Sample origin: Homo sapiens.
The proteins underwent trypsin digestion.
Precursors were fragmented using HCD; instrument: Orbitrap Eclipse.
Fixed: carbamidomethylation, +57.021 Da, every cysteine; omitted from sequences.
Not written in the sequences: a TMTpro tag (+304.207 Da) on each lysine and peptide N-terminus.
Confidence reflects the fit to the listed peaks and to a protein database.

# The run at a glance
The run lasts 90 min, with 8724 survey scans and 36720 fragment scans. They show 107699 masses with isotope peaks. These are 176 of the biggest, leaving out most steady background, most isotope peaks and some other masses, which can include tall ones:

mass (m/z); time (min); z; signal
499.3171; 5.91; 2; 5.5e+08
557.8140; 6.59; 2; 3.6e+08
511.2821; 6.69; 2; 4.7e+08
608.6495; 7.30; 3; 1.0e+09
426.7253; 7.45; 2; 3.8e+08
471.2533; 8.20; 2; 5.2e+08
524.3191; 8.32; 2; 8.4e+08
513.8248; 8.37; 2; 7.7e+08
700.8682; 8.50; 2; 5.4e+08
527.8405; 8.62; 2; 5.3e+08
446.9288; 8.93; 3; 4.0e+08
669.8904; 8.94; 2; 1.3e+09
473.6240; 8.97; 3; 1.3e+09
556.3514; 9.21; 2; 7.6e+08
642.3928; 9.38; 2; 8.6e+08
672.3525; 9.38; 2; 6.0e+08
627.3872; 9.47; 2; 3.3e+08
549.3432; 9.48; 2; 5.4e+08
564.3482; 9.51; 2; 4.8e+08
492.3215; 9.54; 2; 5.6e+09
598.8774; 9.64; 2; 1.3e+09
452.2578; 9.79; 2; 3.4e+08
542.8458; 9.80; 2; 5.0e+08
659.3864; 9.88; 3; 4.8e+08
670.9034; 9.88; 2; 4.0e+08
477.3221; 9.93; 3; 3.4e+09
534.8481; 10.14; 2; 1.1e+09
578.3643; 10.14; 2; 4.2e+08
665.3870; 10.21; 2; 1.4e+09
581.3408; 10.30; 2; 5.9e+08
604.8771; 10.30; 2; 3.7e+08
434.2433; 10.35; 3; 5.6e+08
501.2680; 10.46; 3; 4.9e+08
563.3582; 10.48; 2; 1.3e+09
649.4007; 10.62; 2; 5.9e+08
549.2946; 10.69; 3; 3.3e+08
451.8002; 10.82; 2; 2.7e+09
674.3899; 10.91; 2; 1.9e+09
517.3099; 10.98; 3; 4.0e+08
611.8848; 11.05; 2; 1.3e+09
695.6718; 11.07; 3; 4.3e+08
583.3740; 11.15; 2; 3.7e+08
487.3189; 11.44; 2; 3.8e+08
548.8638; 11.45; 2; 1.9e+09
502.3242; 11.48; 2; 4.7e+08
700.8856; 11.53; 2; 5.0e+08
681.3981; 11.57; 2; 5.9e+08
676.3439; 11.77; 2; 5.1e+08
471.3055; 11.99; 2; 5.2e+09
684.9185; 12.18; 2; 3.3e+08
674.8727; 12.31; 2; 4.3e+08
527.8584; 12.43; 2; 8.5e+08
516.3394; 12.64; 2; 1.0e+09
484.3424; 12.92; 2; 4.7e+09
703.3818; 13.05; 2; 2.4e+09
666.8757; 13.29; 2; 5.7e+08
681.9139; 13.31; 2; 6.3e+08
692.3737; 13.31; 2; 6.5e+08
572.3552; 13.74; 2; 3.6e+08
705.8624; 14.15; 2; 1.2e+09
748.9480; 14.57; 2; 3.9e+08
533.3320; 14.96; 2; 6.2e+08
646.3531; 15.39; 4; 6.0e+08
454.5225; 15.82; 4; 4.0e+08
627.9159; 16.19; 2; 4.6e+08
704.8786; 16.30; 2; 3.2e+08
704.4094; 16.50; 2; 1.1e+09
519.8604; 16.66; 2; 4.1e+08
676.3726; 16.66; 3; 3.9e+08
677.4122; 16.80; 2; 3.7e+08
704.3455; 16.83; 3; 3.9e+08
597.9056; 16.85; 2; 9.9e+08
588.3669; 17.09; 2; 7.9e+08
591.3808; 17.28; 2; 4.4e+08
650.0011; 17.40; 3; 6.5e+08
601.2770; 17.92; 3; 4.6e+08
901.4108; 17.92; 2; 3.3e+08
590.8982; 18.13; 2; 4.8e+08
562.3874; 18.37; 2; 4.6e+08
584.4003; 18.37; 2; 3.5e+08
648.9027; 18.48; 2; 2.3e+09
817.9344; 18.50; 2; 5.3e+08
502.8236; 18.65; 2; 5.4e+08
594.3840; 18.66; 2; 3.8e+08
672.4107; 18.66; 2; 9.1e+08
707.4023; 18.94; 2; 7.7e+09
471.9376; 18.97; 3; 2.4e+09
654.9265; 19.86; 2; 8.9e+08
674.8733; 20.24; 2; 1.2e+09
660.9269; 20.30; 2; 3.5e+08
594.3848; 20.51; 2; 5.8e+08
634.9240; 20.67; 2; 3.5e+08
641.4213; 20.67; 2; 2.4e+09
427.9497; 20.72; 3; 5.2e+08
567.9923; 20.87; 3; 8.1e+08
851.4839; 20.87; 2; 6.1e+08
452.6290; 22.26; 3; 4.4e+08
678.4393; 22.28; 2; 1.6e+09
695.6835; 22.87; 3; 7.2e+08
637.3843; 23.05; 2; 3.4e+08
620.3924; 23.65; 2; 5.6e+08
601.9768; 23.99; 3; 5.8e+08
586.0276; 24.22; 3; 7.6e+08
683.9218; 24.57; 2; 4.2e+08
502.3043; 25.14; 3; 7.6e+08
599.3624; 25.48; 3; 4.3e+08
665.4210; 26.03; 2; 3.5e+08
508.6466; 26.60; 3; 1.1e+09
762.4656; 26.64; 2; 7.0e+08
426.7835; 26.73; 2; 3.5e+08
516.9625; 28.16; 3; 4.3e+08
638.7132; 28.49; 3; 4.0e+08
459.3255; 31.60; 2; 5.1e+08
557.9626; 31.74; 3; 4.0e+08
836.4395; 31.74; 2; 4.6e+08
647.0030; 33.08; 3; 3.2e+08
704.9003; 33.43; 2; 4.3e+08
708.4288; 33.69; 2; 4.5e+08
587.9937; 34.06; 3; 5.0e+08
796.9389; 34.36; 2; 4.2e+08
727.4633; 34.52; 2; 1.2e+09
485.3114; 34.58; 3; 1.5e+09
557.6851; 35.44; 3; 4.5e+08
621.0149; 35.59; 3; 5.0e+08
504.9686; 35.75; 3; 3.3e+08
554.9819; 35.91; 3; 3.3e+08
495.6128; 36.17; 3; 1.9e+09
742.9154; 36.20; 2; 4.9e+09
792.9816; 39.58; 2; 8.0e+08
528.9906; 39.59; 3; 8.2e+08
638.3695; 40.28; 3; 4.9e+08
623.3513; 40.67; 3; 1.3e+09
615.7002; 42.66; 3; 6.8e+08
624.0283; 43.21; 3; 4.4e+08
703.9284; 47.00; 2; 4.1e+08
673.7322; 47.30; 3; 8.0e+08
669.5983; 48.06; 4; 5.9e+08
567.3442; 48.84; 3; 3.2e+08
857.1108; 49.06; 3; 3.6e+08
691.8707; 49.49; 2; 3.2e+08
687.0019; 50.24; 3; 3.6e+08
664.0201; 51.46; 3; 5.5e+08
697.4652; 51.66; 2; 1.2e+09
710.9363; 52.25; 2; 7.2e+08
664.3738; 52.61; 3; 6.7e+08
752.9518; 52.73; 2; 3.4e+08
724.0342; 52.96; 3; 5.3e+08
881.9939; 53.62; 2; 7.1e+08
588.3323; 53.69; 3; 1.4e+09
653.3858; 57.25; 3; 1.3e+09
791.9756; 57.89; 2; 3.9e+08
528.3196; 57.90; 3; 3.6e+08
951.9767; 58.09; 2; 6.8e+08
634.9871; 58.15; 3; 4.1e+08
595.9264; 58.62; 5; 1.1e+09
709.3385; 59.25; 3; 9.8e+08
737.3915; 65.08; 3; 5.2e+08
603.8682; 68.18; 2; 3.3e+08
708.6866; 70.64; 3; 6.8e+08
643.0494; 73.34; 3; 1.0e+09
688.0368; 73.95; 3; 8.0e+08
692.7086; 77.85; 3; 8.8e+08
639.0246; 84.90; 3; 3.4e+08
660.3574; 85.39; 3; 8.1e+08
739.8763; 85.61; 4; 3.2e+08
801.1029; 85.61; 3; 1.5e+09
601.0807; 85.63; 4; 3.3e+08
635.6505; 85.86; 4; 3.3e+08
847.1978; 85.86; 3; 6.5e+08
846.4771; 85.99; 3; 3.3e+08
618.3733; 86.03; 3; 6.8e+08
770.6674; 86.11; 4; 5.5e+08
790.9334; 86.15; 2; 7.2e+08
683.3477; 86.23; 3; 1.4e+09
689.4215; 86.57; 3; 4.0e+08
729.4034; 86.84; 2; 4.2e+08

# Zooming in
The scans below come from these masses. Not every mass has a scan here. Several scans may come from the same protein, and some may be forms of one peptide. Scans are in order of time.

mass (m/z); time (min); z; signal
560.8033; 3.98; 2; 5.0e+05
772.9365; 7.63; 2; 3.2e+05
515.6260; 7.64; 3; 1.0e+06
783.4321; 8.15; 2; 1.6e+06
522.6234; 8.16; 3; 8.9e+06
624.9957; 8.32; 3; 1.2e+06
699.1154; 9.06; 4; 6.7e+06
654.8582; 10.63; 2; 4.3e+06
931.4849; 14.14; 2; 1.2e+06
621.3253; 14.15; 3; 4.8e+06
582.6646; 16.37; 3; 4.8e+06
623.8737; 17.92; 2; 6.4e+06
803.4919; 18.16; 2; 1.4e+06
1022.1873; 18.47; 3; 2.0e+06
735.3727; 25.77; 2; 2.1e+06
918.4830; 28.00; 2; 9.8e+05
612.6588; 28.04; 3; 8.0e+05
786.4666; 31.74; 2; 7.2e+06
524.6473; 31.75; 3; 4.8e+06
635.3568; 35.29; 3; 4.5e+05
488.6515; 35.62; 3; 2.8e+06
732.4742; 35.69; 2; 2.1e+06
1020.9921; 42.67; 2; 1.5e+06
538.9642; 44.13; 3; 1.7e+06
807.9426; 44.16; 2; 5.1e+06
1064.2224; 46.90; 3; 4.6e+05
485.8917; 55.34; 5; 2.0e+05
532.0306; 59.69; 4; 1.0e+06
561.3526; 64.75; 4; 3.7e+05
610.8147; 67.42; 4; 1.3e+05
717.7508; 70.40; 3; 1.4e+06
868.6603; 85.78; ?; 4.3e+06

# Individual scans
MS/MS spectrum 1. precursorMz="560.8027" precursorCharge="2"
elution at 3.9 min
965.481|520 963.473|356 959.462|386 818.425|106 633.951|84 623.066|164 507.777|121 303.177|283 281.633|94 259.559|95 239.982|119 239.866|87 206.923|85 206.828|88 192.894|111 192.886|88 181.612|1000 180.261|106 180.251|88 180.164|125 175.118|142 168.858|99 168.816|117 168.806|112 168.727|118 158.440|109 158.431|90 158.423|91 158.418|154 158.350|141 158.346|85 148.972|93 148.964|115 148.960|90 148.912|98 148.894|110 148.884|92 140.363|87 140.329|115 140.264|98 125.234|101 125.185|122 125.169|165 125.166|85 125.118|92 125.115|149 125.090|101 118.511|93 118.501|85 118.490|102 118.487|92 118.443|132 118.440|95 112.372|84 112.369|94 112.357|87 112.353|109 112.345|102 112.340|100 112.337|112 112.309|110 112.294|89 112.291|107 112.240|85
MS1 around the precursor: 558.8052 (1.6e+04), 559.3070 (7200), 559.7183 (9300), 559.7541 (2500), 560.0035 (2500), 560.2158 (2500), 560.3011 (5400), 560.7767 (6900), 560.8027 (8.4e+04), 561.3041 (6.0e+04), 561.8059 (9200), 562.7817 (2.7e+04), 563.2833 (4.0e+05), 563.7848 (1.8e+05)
ID: unknown

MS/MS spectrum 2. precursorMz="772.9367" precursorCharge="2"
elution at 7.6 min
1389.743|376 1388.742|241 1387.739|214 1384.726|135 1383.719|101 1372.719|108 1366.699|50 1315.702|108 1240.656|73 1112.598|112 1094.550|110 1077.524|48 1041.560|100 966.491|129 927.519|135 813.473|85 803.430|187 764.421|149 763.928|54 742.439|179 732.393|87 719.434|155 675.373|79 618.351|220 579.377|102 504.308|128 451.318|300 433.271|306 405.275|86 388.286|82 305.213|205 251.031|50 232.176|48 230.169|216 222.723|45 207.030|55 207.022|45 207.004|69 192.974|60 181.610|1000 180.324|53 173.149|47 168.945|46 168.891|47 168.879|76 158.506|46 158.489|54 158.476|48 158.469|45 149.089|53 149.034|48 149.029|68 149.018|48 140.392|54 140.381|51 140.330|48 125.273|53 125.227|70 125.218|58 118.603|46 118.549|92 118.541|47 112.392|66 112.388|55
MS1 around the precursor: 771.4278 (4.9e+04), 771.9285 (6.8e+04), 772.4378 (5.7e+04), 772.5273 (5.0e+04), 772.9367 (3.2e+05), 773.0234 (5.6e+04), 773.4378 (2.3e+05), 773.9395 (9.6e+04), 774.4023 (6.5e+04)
ID: QANGGAYQK [99%]
Annotated peaks: 451.318 y(1); 579.377 y(2); 742.439 y(3); 813.473 y(4); 927.519 y(6); 1041.560 y(7); 1112.598 y(8); 433.271 b(1); 504.308 b(2); 618.351 b(3); 675.373 b(4); 732.393 b(5); 803.430 b(6); 966.491 b(7); 1094.550 b(8); 1077.524 b(8)-NH3; 405.275 a(1); 763.928 precursor-H2O++; 764.421 precursor-NH3++; 305.213 whole tag

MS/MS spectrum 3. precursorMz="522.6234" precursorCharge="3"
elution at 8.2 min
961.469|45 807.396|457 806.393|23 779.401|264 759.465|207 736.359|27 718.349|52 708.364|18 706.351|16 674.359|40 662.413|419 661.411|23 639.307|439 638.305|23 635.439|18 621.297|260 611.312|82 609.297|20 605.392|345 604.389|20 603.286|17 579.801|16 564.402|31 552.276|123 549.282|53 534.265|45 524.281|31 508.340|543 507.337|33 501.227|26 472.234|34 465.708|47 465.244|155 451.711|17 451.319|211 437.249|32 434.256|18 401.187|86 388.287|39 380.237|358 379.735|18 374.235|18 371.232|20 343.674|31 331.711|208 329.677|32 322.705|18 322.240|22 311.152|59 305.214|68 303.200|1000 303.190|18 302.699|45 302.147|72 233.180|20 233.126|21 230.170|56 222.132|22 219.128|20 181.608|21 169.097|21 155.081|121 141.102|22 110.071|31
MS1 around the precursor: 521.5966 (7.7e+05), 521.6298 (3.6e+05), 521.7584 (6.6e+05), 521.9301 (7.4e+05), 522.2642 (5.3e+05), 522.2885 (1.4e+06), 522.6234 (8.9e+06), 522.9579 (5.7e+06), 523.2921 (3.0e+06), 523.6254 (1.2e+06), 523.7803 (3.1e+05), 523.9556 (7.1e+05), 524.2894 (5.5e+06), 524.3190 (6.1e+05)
ID: CSSPAPGPGK [99%]
Annotated peaks: 451.319 y(1); 508.340 y(2); 605.392 y(3); 303.200 y(3)++; 662.413 y(4); 331.711 y(4)++; 759.465 y(5); 380.237 y(5)++; 465.244 b(1); 552.276 b(2); 639.307 b(3); 736.359 b(4); 807.396 b(5); 961.469 b(7); 534.265 b(2)-H2O; 621.297 b(3)-H2O; 718.349 b(4)-H2O; 437.249 a(1); 524.281 a(2); 611.312 a(3); 708.364 a(4); 779.401 a(5); 141.102 PA-CO internal; 155.081 PG internal; 169.097 PA internal; 305.214 whole tag

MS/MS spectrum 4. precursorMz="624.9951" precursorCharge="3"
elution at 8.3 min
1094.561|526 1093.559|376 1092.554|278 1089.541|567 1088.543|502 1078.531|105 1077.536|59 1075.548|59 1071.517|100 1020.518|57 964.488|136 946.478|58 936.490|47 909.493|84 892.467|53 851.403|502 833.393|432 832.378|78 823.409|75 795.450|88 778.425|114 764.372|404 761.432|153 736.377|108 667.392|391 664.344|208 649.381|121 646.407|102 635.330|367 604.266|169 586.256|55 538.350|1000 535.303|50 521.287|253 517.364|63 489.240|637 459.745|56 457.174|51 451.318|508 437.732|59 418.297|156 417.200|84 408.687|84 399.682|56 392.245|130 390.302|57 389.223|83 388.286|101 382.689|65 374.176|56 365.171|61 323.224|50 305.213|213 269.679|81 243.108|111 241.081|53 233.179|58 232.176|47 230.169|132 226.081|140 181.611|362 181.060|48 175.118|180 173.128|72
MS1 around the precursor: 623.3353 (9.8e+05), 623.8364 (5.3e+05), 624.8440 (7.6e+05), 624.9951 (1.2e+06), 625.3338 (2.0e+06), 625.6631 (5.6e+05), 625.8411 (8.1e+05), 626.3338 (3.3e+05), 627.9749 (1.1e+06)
ID: SENESLNQESK [99%]
Annotated peaks: 451.318 y(1); 538.350 y(2); 269.679 y(2)++; 667.392 y(3); 795.450 y(4); 909.493 y(5); 392.245 b(1); 521.287 b(2); 635.330 b(3); 764.372 b(4); 851.403 b(5); 964.488 b(6); 1078.531 b(7); 649.381 y(3)-H2O; 778.425 y(4)-NH3; 389.223 y(4)-H2O++; 892.467 y(5)-NH3; 833.393 b(5)-H2O; 946.478 b(6)-H2O; 736.377 a(4); 823.409 a(5); 936.490 a(6); 243.108 NQ internal; 305.213 whole tag

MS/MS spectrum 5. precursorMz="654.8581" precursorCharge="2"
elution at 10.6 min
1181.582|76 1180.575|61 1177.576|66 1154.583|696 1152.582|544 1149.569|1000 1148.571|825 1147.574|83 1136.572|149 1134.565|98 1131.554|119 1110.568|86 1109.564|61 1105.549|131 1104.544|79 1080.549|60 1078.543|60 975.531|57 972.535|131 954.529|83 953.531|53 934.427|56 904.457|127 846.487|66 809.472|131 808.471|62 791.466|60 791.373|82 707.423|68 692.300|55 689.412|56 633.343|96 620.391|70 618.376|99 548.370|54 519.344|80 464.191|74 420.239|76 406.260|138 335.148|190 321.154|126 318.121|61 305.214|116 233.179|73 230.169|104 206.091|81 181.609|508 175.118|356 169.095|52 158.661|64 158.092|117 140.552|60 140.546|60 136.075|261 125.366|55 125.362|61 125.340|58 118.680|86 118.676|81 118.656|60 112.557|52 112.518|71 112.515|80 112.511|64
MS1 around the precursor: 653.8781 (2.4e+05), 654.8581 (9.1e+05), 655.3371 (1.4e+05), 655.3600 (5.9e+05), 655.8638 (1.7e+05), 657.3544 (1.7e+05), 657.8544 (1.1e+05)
ID: TITSTYYR [99%]
Annotated peaks: 175.118 y(1); 406.260 b(1); 519.344 b(2); 620.391 b(3); 707.423 b(4); 808.471 b(5); 158.092 y(1)-NH3; 321.154 y(2)-NH3; 689.412 b(4)-H2O; 953.531 b(6)-H2O; 136.075 imm Y; 305.214 whole tag

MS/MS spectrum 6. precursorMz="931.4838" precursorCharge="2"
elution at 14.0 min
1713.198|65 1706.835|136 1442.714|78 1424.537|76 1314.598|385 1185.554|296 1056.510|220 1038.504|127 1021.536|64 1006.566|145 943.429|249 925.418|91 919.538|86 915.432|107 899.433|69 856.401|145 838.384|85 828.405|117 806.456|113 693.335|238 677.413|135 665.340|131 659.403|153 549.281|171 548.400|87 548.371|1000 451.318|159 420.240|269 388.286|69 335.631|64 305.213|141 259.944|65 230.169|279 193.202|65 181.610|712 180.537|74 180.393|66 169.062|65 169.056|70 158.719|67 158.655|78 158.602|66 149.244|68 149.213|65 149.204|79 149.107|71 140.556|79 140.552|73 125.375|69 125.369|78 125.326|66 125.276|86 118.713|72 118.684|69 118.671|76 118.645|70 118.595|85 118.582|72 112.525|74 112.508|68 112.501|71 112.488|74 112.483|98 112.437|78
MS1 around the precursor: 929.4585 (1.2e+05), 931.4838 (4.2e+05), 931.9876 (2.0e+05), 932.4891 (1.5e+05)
ID: DEGSYSLEEPK [99%]
Annotated peaks: 451.318 y(1); 548.371 y(2); 677.413 y(3); 806.456 y(4); 919.538 y(5); 1006.566 y(6); 420.240 b(1); 549.281 b(2); 693.335 b(4); 856.401 b(5); 943.429 b(6); 1056.510 b(7); 1185.554 b(8); 1314.598 b(9); 659.403 y(3)-H2O; 838.384 b(5)-H2O; 925.418 b(6)-H2O; 1038.504 b(7)-H2O; 665.340 a(4); 828.405 a(5); 915.432 a(6); 305.213 whole tag

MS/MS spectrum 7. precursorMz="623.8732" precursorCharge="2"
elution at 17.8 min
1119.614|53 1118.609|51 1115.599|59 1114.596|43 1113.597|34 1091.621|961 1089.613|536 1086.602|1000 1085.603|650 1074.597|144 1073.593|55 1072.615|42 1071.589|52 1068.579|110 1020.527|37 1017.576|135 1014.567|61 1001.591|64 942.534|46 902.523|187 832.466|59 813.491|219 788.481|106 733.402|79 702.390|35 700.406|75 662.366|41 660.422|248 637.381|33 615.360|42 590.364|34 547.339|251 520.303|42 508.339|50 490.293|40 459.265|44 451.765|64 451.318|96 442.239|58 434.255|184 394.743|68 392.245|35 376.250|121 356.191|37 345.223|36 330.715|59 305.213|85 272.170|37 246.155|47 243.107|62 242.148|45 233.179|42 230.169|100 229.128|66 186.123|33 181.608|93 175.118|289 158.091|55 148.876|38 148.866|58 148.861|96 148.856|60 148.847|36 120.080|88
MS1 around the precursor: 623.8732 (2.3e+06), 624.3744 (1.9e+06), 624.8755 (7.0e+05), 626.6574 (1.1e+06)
ID: EILQNVAR [99%]
Annotated peaks: 175.118 y(1); 246.155 y(2); 345.223 y(3); 459.265 y(4); 700.406 y(6); 813.491 y(7); 434.255 b(1); 547.339 b(2); 660.422 b(3); 788.481 b(4); 902.523 b(5); 1001.591 b(6); 158.091 y(1)-NH3; 229.128 y(2)-NH3; 442.239 y(4)-NH3; 615.360 precursor-NH3++; 356.191 LQN internal; 305.213 whole tag

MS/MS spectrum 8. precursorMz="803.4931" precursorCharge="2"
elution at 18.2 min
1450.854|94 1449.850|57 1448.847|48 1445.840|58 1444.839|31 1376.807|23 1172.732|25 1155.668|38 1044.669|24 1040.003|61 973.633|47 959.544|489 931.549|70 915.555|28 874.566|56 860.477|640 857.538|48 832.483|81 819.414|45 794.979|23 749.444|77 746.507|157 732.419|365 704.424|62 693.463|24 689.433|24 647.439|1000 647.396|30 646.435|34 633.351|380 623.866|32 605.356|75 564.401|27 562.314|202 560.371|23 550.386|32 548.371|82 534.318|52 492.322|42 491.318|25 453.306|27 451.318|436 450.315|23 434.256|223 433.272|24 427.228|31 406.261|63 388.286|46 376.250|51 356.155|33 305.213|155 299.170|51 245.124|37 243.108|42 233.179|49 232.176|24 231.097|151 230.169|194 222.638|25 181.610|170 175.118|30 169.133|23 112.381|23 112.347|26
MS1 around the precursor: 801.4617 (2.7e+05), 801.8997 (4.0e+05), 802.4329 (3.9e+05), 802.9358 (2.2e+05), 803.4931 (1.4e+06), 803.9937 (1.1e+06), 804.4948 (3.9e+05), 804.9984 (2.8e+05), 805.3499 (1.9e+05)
ID: EQAVQVPVK [99%]
Annotated peaks: 451.318 y(1); 550.386 y(2); 647.439 y(3); 746.507 y(4); 874.566 y(5); 973.633 y(6); 1044.669 y(7); 1172.732 y(8); 434.256 b(1); 562.314 b(2); 633.351 b(3); 732.419 b(4); 860.477 b(5); 959.544 b(6); 1155.668 b(8); 857.538 y(5)-NH3; 406.261 a(1); 534.318 a(2); 605.356 a(3); 704.424 a(4); 832.483 a(5); 931.549 a(6); 794.979 precursor-NH3++; 299.170 QAV internal; 427.228 QAVQ internal; 305.213 whole tag

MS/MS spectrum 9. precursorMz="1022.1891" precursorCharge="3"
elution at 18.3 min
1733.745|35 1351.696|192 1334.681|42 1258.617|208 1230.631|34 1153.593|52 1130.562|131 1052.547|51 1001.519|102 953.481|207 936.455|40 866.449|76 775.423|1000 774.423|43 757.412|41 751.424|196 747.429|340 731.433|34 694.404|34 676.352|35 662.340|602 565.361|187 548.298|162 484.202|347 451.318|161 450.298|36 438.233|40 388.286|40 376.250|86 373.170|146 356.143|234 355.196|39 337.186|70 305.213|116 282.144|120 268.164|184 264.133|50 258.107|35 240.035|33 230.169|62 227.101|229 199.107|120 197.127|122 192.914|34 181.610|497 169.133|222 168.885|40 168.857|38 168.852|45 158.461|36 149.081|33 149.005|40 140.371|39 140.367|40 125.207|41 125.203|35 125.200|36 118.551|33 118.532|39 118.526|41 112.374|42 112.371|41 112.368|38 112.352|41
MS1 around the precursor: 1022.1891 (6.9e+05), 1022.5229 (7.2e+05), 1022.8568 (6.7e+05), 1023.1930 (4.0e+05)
ID: AGDNIPEEQPVASTPTTVSDGENK [99%]
Annotated peaks: 451.318 y(1); 565.361 y(2); 694.404 y(3); 751.424 y(4); 866.449 y(5); 953.481 y(6); 1052.547 y(7); 1153.593 y(8); 1351.696 y(10); 676.352 y(10)++; 376.250 b(1); 548.298 b(3); 662.340 b(4); 775.423 b(5); 1001.519 b(7); 1130.562 b(8); 1258.617 b(9); 936.455 y(6)-NH3; 1334.681 y(10)-NH3; 757.412 b(5)-H2O; 747.429 a(5); 1230.631 a(9); 169.133 PV-CO internal; 197.127 PV internal; 199.107 TP internal; 227.101 PE internal; 258.107 EQ internal; 268.164 PVA internal; 355.196 PVAS internal; 356.143 PEE internal; 484.202 PEEQ internal; 305.213 whole tag

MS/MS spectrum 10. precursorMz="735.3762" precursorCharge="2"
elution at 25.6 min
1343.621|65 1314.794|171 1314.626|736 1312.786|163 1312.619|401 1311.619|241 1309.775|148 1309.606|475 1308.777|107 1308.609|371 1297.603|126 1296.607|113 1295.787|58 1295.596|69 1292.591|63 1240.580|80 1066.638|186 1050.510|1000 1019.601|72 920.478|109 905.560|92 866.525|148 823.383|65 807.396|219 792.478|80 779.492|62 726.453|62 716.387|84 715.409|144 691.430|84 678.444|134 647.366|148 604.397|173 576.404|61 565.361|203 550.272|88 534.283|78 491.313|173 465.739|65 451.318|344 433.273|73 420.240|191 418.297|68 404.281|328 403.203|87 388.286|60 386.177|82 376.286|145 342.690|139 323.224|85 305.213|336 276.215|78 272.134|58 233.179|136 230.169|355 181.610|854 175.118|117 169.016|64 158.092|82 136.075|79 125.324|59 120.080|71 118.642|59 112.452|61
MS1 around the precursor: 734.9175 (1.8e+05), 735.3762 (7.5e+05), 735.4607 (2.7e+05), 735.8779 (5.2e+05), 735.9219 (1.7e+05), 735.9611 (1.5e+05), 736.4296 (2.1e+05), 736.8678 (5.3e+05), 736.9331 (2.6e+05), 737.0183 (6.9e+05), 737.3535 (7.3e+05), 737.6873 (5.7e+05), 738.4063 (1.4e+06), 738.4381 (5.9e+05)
ID: DGGICIFNGGR [99%]
Annotated peaks: 175.118 y(1); 403.203 y(4); 550.272 y(5); 823.383 y(7); 1050.510 y(10); 420.240 b(1); 534.283 b(3); 647.366 b(4); 807.396 b(5); 920.478 b(6); 158.092 y(1)-NH3; 272.134 y(3)-NH3; 386.177 y(4)-NH3; 120.080 imm F; 305.213 whole tag

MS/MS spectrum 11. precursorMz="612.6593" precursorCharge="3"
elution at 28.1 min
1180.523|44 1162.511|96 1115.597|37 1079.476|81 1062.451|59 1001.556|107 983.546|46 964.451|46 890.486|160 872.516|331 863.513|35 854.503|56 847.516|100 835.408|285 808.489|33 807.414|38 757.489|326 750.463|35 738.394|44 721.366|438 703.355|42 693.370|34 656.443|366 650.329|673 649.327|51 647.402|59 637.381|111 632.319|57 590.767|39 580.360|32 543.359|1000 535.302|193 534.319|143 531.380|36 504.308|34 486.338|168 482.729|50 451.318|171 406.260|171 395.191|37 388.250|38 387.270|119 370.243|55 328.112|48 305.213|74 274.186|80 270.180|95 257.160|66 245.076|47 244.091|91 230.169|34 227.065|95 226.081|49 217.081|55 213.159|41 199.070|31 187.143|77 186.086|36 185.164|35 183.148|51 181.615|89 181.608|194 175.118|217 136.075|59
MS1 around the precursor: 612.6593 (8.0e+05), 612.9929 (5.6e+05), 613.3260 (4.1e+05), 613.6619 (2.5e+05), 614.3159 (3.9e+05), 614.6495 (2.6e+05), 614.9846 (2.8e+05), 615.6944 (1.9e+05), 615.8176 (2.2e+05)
ID: TEDANEDTIGVLVR [99%]
Annotated peaks: 175.118 y(1); 274.186 y(2); 387.270 y(3); 486.338 y(4); 543.359 y(5); 656.443 y(6); 757.489 y(7); 872.516 y(8); 1001.556 y(9); 1115.597 y(10); 406.260 b(1); 535.302 b(2); 650.329 b(3); 721.366 b(4); 835.408 b(5); 964.451 b(6); 1079.476 b(7); 1180.523 b(8); 257.160 y(2)-NH3; 370.243 y(3)-NH3; 854.503 y(8)-H2O; 983.546 y(9)-H2O; 632.319 b(3)-H2O; 703.355 b(4)-H2O; 1062.451 b(7)-NH3; 1162.511 b(8)-H2O; 693.370 a(4); 807.414 a(5); 185.164 VL-CO internal; 186.086 AN internal; 199.070 DT-H2O internal; 213.159 VL internal; 217.081 DT internal; 226.081 NE-H2O internal; 227.065 ED-H2O internal; 244.091 NE internal; 245.076 ED internal; 270.180 IGV internal; 305.213 whole tag

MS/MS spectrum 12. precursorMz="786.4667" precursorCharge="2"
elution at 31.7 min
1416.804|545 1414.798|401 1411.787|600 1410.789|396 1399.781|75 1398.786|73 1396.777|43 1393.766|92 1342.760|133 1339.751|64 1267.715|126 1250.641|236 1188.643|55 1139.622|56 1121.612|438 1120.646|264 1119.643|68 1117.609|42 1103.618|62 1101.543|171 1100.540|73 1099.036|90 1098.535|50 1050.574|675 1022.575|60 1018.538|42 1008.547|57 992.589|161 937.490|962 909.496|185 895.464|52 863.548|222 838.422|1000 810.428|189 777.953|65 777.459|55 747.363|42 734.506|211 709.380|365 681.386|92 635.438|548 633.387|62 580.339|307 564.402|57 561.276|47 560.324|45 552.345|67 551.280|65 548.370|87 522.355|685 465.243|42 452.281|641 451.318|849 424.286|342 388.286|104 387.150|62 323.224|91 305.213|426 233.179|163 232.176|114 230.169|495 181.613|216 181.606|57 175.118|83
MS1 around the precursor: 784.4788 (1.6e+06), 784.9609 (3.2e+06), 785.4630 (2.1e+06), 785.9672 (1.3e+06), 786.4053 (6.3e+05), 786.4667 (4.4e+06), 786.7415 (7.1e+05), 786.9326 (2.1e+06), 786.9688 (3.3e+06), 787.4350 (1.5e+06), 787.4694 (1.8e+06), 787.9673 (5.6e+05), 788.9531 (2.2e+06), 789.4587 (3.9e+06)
ID: FQEEVLAK [99%]
Annotated peaks: 451.318 y(1); 522.355 y(2); 635.438 y(3); 734.506 y(4); 863.548 y(5); 992.589 y(6); 1120.646 y(7); 452.281 b(1); 580.339 b(2); 709.380 b(3); 838.422 b(4); 937.490 b(5); 1050.574 b(6); 1121.612 b(7); 424.286 a(1); 552.345 a(2); 681.386 a(3); 810.428 a(4); 909.496 a(5); 1022.575 a(6); 777.459 precursor-H2O++; 777.953 precursor-NH3++; 387.150 QEE internal; 305.213 whole tag

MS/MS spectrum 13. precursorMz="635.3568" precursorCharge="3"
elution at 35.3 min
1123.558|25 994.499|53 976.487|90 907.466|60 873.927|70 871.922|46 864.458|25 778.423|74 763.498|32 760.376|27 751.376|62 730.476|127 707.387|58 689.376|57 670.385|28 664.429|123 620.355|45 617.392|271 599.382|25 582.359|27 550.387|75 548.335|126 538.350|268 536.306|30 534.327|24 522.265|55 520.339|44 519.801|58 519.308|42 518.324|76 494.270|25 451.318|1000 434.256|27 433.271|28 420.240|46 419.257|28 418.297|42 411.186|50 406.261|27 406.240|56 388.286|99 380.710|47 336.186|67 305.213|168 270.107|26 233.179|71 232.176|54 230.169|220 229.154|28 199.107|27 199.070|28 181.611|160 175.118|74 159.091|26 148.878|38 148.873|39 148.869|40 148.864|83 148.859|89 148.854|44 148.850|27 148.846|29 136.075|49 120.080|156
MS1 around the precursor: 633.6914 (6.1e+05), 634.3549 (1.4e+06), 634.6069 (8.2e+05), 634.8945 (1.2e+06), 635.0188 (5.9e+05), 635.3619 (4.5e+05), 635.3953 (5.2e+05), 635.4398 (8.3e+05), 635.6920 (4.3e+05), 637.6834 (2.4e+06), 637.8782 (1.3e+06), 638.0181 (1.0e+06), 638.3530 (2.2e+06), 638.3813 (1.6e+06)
ID: DVTSAESFVNVK [99%]
Annotated peaks: 451.318 y(1); 550.387 y(2); 664.429 y(3); 763.498 y(4); 420.240 b(1); 519.308 b(2); 620.355 b(3); 707.387 b(4); 778.423 b(5); 907.466 b(6); 994.499 b(7); 689.376 b(4)-H2O; 976.487 b(7)-H2O; 1123.558 b(8)-H2O; 120.080 imm F; 305.213 whole tag

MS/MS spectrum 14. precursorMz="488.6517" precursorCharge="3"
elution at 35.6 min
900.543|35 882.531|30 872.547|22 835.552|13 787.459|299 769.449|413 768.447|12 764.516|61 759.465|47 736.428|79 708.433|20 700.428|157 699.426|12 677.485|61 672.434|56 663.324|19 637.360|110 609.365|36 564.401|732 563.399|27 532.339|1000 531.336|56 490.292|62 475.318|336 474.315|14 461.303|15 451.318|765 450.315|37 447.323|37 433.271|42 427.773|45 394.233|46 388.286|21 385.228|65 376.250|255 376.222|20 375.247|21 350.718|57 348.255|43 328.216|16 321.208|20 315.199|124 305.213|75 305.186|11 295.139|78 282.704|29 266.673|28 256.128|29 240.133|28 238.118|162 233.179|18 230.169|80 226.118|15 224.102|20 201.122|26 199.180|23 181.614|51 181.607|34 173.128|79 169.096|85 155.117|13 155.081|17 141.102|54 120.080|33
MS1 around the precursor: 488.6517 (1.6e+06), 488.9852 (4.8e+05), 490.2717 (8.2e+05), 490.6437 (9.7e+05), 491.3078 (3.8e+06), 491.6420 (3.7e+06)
ID: AVGPASILK [99%]
Annotated peaks: 451.318 y(1); 564.401 y(2); 282.704 y(2)++; 677.485 y(3); 764.516 y(4); 835.552 y(5); 376.250 b(1); 475.318 b(2); 532.339 b(3); 700.428 b(5); 787.459 b(6); 900.543 b(7); 769.449 b(6)-H2O; 882.531 b(7)-H2O; 348.255 a(1); 447.323 a(2); 672.434 a(5); 759.465 a(6); 872.547 a(7); 141.102 PA-CO internal; 155.081 GP internal; 169.096 PA internal; 173.128 SI-CO internal; 201.122 SI internal; 226.118 GPA internal; 238.118 PAS-H2O internal; 256.128 PAS internal; 305.213 whole tag

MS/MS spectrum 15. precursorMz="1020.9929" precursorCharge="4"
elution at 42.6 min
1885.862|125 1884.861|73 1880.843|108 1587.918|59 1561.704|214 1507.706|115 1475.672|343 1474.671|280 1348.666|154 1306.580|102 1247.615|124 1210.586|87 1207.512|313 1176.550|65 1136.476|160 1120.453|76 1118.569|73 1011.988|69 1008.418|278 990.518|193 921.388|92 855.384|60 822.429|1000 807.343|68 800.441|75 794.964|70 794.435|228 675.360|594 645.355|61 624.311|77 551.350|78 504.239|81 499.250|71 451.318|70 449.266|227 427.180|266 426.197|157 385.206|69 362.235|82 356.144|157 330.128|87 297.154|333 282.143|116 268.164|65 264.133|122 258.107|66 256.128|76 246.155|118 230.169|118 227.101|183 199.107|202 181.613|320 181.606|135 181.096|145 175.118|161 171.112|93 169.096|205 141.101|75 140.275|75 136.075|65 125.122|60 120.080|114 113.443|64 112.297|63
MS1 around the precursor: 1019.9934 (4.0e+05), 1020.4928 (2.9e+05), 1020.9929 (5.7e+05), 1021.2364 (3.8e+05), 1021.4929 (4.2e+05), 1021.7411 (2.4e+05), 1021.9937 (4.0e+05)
ID: GSPEFPAQETPTTFPEEAPTVSPAVAQSNSSEEEAR via the M+2 peak [90%]
Annotated peaks: 175.118 y(1); 246.155 y(2); 504.239 y(4); 807.343 y(7); 921.388 y(8); 1008.418 y(9); 1136.476 y(10); 1207.512 y(11); 1306.580 y(12); 1474.671 y(14); 1561.704 y(15); 362.235 b(1); 449.266 b(2); 675.360 b(4); 822.429 b(5); 990.518 b(7); 1118.569 b(8); 1247.615 b(9); 1348.666 b(10); 794.435 a(5); 141.101 PA-CO internal; 169.096 PA internal; 171.112 AV internal; 181.096 TP-H2O internal; 199.107 TP internal; 227.101 PE internal; 256.128 SPA internal; 258.107 QE internal; 268.164 PAV internal; 297.154 PAQ internal; 330.128 EEA internal; 356.144 PEE internal; 385.206 PTVS internal; 426.197 PAQE internal; 427.180 PEEA internal; 120.080 imm F; 1475.672 y(14) isotope

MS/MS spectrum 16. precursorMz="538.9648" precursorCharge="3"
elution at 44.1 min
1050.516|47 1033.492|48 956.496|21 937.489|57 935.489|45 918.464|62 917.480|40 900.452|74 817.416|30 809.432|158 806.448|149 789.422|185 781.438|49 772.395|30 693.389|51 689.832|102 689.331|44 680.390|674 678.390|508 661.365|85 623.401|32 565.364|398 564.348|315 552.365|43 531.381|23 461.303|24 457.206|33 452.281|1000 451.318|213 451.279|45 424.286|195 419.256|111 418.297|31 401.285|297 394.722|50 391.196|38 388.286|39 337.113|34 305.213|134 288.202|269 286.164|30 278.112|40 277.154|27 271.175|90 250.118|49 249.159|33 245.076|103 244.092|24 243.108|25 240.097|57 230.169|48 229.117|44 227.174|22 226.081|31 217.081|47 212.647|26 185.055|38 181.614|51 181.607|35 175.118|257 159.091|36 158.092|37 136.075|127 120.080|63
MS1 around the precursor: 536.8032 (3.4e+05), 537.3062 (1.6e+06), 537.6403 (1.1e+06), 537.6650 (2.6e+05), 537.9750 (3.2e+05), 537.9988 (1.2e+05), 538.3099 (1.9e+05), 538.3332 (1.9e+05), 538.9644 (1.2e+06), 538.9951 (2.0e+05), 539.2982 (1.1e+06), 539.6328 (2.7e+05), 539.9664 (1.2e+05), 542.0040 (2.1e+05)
ID: FIDEQNYILR [99%]
Annotated peaks: 175.118 y(1); 288.202 y(2); 401.285 y(3); 564.348 y(4); 678.390 y(5); 806.448 y(6); 935.489 y(7); 1050.516 y(8); 452.281 b(1); 565.364 b(2); 680.390 b(3); 809.432 b(4); 937.489 b(5); 158.092 y(1)-NH3; 271.175 y(2)-NH3; 661.365 y(5)-NH3; 789.422 y(6)-NH3; 917.480 y(7)-H2O; 918.464 y(7)-NH3; 1033.492 y(8)-NH3; 424.286 a(1); 781.438 a(4); 217.081 DE-CO internal; 227.174 IL internal; 229.117 ID internal; 243.108 QN internal; 245.076 DE internal; 249.159 YI-CO internal; 250.118 NY-CO internal; 277.154 YI internal; 278.112 NY internal; 391.196 NYI internal; 120.080 imm F; 136.075 imm Y; 305.213 whole tag

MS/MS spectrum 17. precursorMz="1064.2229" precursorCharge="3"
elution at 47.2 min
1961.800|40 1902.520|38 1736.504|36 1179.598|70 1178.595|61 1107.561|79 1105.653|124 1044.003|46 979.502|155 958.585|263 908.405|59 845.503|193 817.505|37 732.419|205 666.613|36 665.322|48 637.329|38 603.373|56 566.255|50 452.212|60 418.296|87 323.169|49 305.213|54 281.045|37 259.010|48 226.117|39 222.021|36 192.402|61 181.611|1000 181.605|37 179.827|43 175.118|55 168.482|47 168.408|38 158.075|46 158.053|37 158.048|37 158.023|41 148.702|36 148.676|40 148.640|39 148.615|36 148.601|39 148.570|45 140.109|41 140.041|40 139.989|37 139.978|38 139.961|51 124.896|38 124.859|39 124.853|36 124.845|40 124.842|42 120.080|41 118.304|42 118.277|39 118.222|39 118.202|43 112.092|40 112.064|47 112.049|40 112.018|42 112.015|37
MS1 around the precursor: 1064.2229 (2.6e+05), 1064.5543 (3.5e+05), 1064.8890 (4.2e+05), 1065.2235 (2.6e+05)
ID: IGQELLFPPQENVQDAGAPGGHTQNLR [90%]
Annotated peaks: 175.118 y(1); 979.502 y(9); 1107.561 y(11); 1178.595 y(12); 418.296 b(1); 603.373 b(3); 732.419 b(4); 845.503 b(5); 958.585 b(6); 1105.653 b(7); 817.505 a(5); 226.117 GAP internal; 323.169 PPQ internal; 452.212 PPQE internal; 566.255 PPQEN internal; 665.322 PPQENV internal; 120.080 imm F; 305.213 whole tag; 1179.598 y(12) isotope

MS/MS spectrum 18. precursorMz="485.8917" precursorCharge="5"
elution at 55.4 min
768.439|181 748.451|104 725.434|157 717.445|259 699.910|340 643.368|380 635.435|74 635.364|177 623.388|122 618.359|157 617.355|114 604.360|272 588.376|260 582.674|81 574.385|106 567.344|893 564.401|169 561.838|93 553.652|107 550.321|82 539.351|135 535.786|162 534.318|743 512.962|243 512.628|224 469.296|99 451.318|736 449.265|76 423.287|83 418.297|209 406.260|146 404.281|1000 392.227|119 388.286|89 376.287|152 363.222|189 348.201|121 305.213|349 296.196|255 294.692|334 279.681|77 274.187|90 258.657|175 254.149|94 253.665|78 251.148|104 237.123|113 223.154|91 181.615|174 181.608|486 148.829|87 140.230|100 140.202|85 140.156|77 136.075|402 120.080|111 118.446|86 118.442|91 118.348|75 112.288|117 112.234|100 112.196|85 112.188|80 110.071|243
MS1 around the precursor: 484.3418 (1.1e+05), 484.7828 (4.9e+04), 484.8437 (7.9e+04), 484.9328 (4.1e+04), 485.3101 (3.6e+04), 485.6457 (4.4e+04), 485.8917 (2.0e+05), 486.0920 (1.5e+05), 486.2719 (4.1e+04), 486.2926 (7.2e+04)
ID: VYLPIHLYGQLVHHK [99%]
Annotated peaks: 451.318 y(1); 588.376 y(2); 294.692 y(2)++; 725.434 y(3); 363.222 y(3)++; 469.296 y(5)++; 561.838 y(7)++; 643.368 y(8)++; 699.910 y(9)++; 768.439 y(10)++; 512.628 y(10)+++; 550.321 y(11)+++; 582.674 y(12)+++; 404.281 b(1); 567.344 b(2); 376.287 a(1); 539.351 a(2); 223.154 IH-CO internal; 251.148 IH internal; 348.201 PIH internal; 110.071 imm H; 136.075 imm Y; 305.213 whole tag; 512.962 y(10)+++ isotope

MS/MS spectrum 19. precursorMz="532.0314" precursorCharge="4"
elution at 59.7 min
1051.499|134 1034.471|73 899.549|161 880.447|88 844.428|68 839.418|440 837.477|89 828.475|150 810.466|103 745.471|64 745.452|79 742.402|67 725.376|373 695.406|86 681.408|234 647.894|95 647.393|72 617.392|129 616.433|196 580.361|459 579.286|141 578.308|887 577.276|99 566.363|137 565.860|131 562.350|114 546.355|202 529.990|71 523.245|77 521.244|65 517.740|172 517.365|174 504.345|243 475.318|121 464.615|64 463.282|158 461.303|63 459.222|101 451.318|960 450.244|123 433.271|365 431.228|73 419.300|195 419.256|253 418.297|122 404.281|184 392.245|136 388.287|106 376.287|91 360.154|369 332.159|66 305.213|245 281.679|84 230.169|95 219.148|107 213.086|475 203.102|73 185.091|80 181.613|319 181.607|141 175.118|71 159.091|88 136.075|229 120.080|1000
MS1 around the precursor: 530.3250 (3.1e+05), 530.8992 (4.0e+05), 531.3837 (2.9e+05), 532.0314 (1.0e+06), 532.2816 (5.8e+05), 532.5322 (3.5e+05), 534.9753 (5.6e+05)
ID: SADFNPDFVFTEK [99%]
Annotated peaks: 451.318 y(1); 580.361 y(2); 681.408 y(3); 828.475 y(4); 392.245 b(1); 463.282 b(2); 578.308 b(3); 725.376 b(4); 839.418 b(5); 1051.499 b(7); 562.350 y(2)-H2O; 281.679 y(2)-H2O++; 810.466 y(4)-H2O; 1034.471 b(7)-NH3; 185.091 PD-CO internal; 213.086 PD internal; 360.154 PDF internal; 459.222 PDFV internal; 120.080 imm F; 305.213 whole tag

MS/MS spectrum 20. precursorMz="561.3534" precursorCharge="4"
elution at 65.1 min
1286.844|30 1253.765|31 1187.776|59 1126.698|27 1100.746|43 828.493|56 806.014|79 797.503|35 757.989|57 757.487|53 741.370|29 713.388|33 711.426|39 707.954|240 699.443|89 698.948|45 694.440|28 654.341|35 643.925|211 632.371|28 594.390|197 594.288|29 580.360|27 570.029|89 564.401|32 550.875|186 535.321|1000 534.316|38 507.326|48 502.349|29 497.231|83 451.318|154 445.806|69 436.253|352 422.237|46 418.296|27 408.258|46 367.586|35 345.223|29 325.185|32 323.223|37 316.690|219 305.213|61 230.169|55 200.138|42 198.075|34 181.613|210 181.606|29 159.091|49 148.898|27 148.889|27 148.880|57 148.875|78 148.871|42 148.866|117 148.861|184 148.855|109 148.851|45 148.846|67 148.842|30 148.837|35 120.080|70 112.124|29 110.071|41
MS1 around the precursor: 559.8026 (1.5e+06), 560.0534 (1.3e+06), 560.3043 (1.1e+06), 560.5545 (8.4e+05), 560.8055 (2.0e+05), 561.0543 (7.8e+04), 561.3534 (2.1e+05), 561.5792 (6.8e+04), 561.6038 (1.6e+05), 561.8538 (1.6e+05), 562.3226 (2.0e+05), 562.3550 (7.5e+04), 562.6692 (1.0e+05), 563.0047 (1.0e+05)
ID: MVPPVQVSPLIKLGR [99%]
Annotated peaks: 345.223 y(3); 445.806 y(5)++; 502.349 y(6)++; 1100.746 y(7); 550.875 y(7)++; 367.586 y(7)+++; 1187.776 y(8); 594.390 y(8)++; 1286.844 y(9); 643.925 y(9)++; 707.954 y(10)++; 757.487 y(11)++; 806.014 y(12)++; 570.029 y(13)+++; 436.253 b(1); 535.321 b(2); 632.371 b(3); 828.493 b(5); 698.948 y(10)-H2O++; 699.443 y(10)-NH3++; 797.503 y(12)-NH3++; 408.258 a(1); 507.326 a(2); 325.185 PVQ internal; 422.237 PPVQ internal; 305.213 whole tag; 757.989 y(11)++ isotope

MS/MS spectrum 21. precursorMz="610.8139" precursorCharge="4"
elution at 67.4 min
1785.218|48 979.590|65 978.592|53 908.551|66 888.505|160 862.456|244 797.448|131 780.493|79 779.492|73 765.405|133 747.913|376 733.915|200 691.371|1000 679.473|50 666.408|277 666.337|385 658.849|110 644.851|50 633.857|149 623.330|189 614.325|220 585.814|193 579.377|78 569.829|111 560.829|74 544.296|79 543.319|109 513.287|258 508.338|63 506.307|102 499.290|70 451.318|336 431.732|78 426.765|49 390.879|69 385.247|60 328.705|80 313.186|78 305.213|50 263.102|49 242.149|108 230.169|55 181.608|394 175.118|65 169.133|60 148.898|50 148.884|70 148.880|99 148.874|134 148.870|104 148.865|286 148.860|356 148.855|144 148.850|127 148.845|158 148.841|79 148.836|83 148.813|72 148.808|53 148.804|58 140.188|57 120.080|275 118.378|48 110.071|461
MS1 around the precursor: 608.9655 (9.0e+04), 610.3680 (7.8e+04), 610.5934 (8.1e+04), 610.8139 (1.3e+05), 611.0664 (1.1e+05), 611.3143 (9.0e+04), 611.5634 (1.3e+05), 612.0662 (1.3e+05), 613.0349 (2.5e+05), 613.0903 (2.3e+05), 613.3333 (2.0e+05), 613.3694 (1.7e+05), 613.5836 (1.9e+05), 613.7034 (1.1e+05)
ID: THLLTCGTGAFDPVCAFIR [99%]
Annotated peaks: 175.118 y(1); 506.307 y(4); 666.337 y(5); 765.405 y(6); 862.456 y(7); 431.732 y(7)++; 543.319 b(2); 328.705 b(3)++; 385.247 b(4)++; 544.296 b(7)++; 623.330 b(9)++; 658.849 b(10)++; 426.765 b(5)-H2O++; 585.814 b(8)-H2O++; 614.325 b(9)-H2O++; 110.071 imm H; 120.080 imm F; 305.213 whole tag

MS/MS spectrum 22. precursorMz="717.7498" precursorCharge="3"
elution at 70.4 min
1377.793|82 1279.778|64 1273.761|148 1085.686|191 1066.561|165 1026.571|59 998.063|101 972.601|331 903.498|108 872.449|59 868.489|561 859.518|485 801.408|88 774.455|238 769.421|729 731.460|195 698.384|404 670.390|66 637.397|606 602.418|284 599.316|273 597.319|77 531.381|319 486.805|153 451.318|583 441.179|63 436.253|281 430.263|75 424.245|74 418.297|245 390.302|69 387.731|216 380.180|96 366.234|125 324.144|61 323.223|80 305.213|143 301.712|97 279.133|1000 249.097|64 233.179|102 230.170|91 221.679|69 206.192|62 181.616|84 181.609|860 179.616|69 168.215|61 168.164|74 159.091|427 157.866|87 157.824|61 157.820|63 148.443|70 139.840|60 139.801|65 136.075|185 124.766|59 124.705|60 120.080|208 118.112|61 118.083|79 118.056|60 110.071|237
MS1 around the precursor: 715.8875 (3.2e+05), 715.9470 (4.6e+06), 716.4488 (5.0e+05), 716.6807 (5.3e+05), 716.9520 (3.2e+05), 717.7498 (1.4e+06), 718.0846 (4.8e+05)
ID: LIAEQLLYEHWK [99%]
Annotated peaks: 451.318 y(1); 637.397 y(2); 774.455 y(3); 387.731 y(3)++; 903.498 y(4); 1066.561 y(5); 418.297 b(1); 531.381 b(2); 602.418 b(3); 731.460 b(4); 859.518 b(5); 972.601 b(6); 1085.686 b(7); 1377.793 b(9); 390.302 a(1); 324.144 HW internal; 110.071 imm H; 136.075 imm Y; 159.091 imm W; 305.213 whole tag

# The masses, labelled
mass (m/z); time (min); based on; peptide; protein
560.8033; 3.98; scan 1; unknown; -
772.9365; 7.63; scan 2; QANGGAYQK; SDC1
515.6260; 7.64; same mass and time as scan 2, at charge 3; QANGGAYQK; SDC1
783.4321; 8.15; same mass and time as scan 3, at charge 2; CSSPAPGPGK; SETD3
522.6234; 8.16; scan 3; CSSPAPGPGK; SETD3
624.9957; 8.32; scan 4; SENESLNQESK; SETD3
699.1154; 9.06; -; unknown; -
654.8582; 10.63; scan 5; TITSTYYR; RAB35
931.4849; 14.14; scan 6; DEGSYSLEEPK; SDC1
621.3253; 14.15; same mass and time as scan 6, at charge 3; DEGSYSLEEPK; SDC1
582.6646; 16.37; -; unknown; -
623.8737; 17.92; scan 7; EILQNVAR; RICTOR
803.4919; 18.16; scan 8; EQAVQVPVK; PRRC2B
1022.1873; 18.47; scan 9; AGDNIPEEQPVASTPTTVSDGENK; TMX2
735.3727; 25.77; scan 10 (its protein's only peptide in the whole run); DGGICIFNGGR; FBXO11 (rests on one peptide)
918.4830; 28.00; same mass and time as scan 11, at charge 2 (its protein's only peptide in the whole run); TEDANEDTIGVLVR; RELT (rests on one peptide)
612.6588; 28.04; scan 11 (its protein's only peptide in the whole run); TEDANEDTIGVLVR; RELT (rests on one peptide)
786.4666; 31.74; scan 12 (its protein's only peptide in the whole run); FQEEVLAK; ASCC1 (rests on one peptide)
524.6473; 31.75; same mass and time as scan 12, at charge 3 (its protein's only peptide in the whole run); FQEEVLAK; ASCC1 (rests on one peptide)
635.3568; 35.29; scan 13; DVTSAESFVNVK; RAB35
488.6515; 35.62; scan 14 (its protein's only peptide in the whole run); AVGPASILK; ZRANB2 (rests on one peptide)
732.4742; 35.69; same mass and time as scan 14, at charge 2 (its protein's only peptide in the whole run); AVGPASILK; ZRANB2 (rests on one peptide)
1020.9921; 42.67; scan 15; GSPEFPAQETPTTFPEEAPTVSPAVAQSNSSEEEAR via the M+2 peak; PRRC2B
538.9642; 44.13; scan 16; FIDEQNYILR; PAXIP1
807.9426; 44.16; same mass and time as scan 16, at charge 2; FIDEQNYILR; PAXIP1
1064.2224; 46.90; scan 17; IGQELLFPPQENVQDAGAPGGHTQNLR; PRRC2B
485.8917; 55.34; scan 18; VYLPIHLYGQLVHHK; RICTOR
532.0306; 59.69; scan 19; SADFNPDFVFTEK; DDX27
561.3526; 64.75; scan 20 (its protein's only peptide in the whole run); MVPPVQVSPLIKLGR; ATP5ME (rests on one peptide)
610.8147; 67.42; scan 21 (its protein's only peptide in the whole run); THLLTCGTGAFDPVCAFIR; SEMA3E (rests on one peptide)
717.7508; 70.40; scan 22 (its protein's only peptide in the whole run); LIAEQLLYEHWK; TCHP (rests on one peptide)
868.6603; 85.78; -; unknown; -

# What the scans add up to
- Scans 2 and 6: 2 peptides of Syndecan-1 (SDC1, P18827). These scans cover residues 282-301 of its 310 residues.
- Scans 3 and 4: 2 peptides of Actin-histidine N-methyltransferase (SETD3, Q86TU7). These scans cover residues 36-45 and 565-575 of its 594 residues.
- Scans 5 and 13: 2 peptides of Ras-related protein Rab-35 (RAB35, Q15286). These scans cover residues 72-79 and 89-100 of its 201 residues.
- Scans 7 and 18: 2 peptides of Rapamycin-insensitive companion of mTOR (RICTOR, Q6R327). These scans cover residues 40-47 and 876-890 of its 1708 residues.
- Scans 8, 15 and 17: 3 peptides of Protein PRRC2B (PRRC2B, Q5JSZ5). These scans cover residues 574-609, 825-851 and 1582-1590 of its 2229 residues.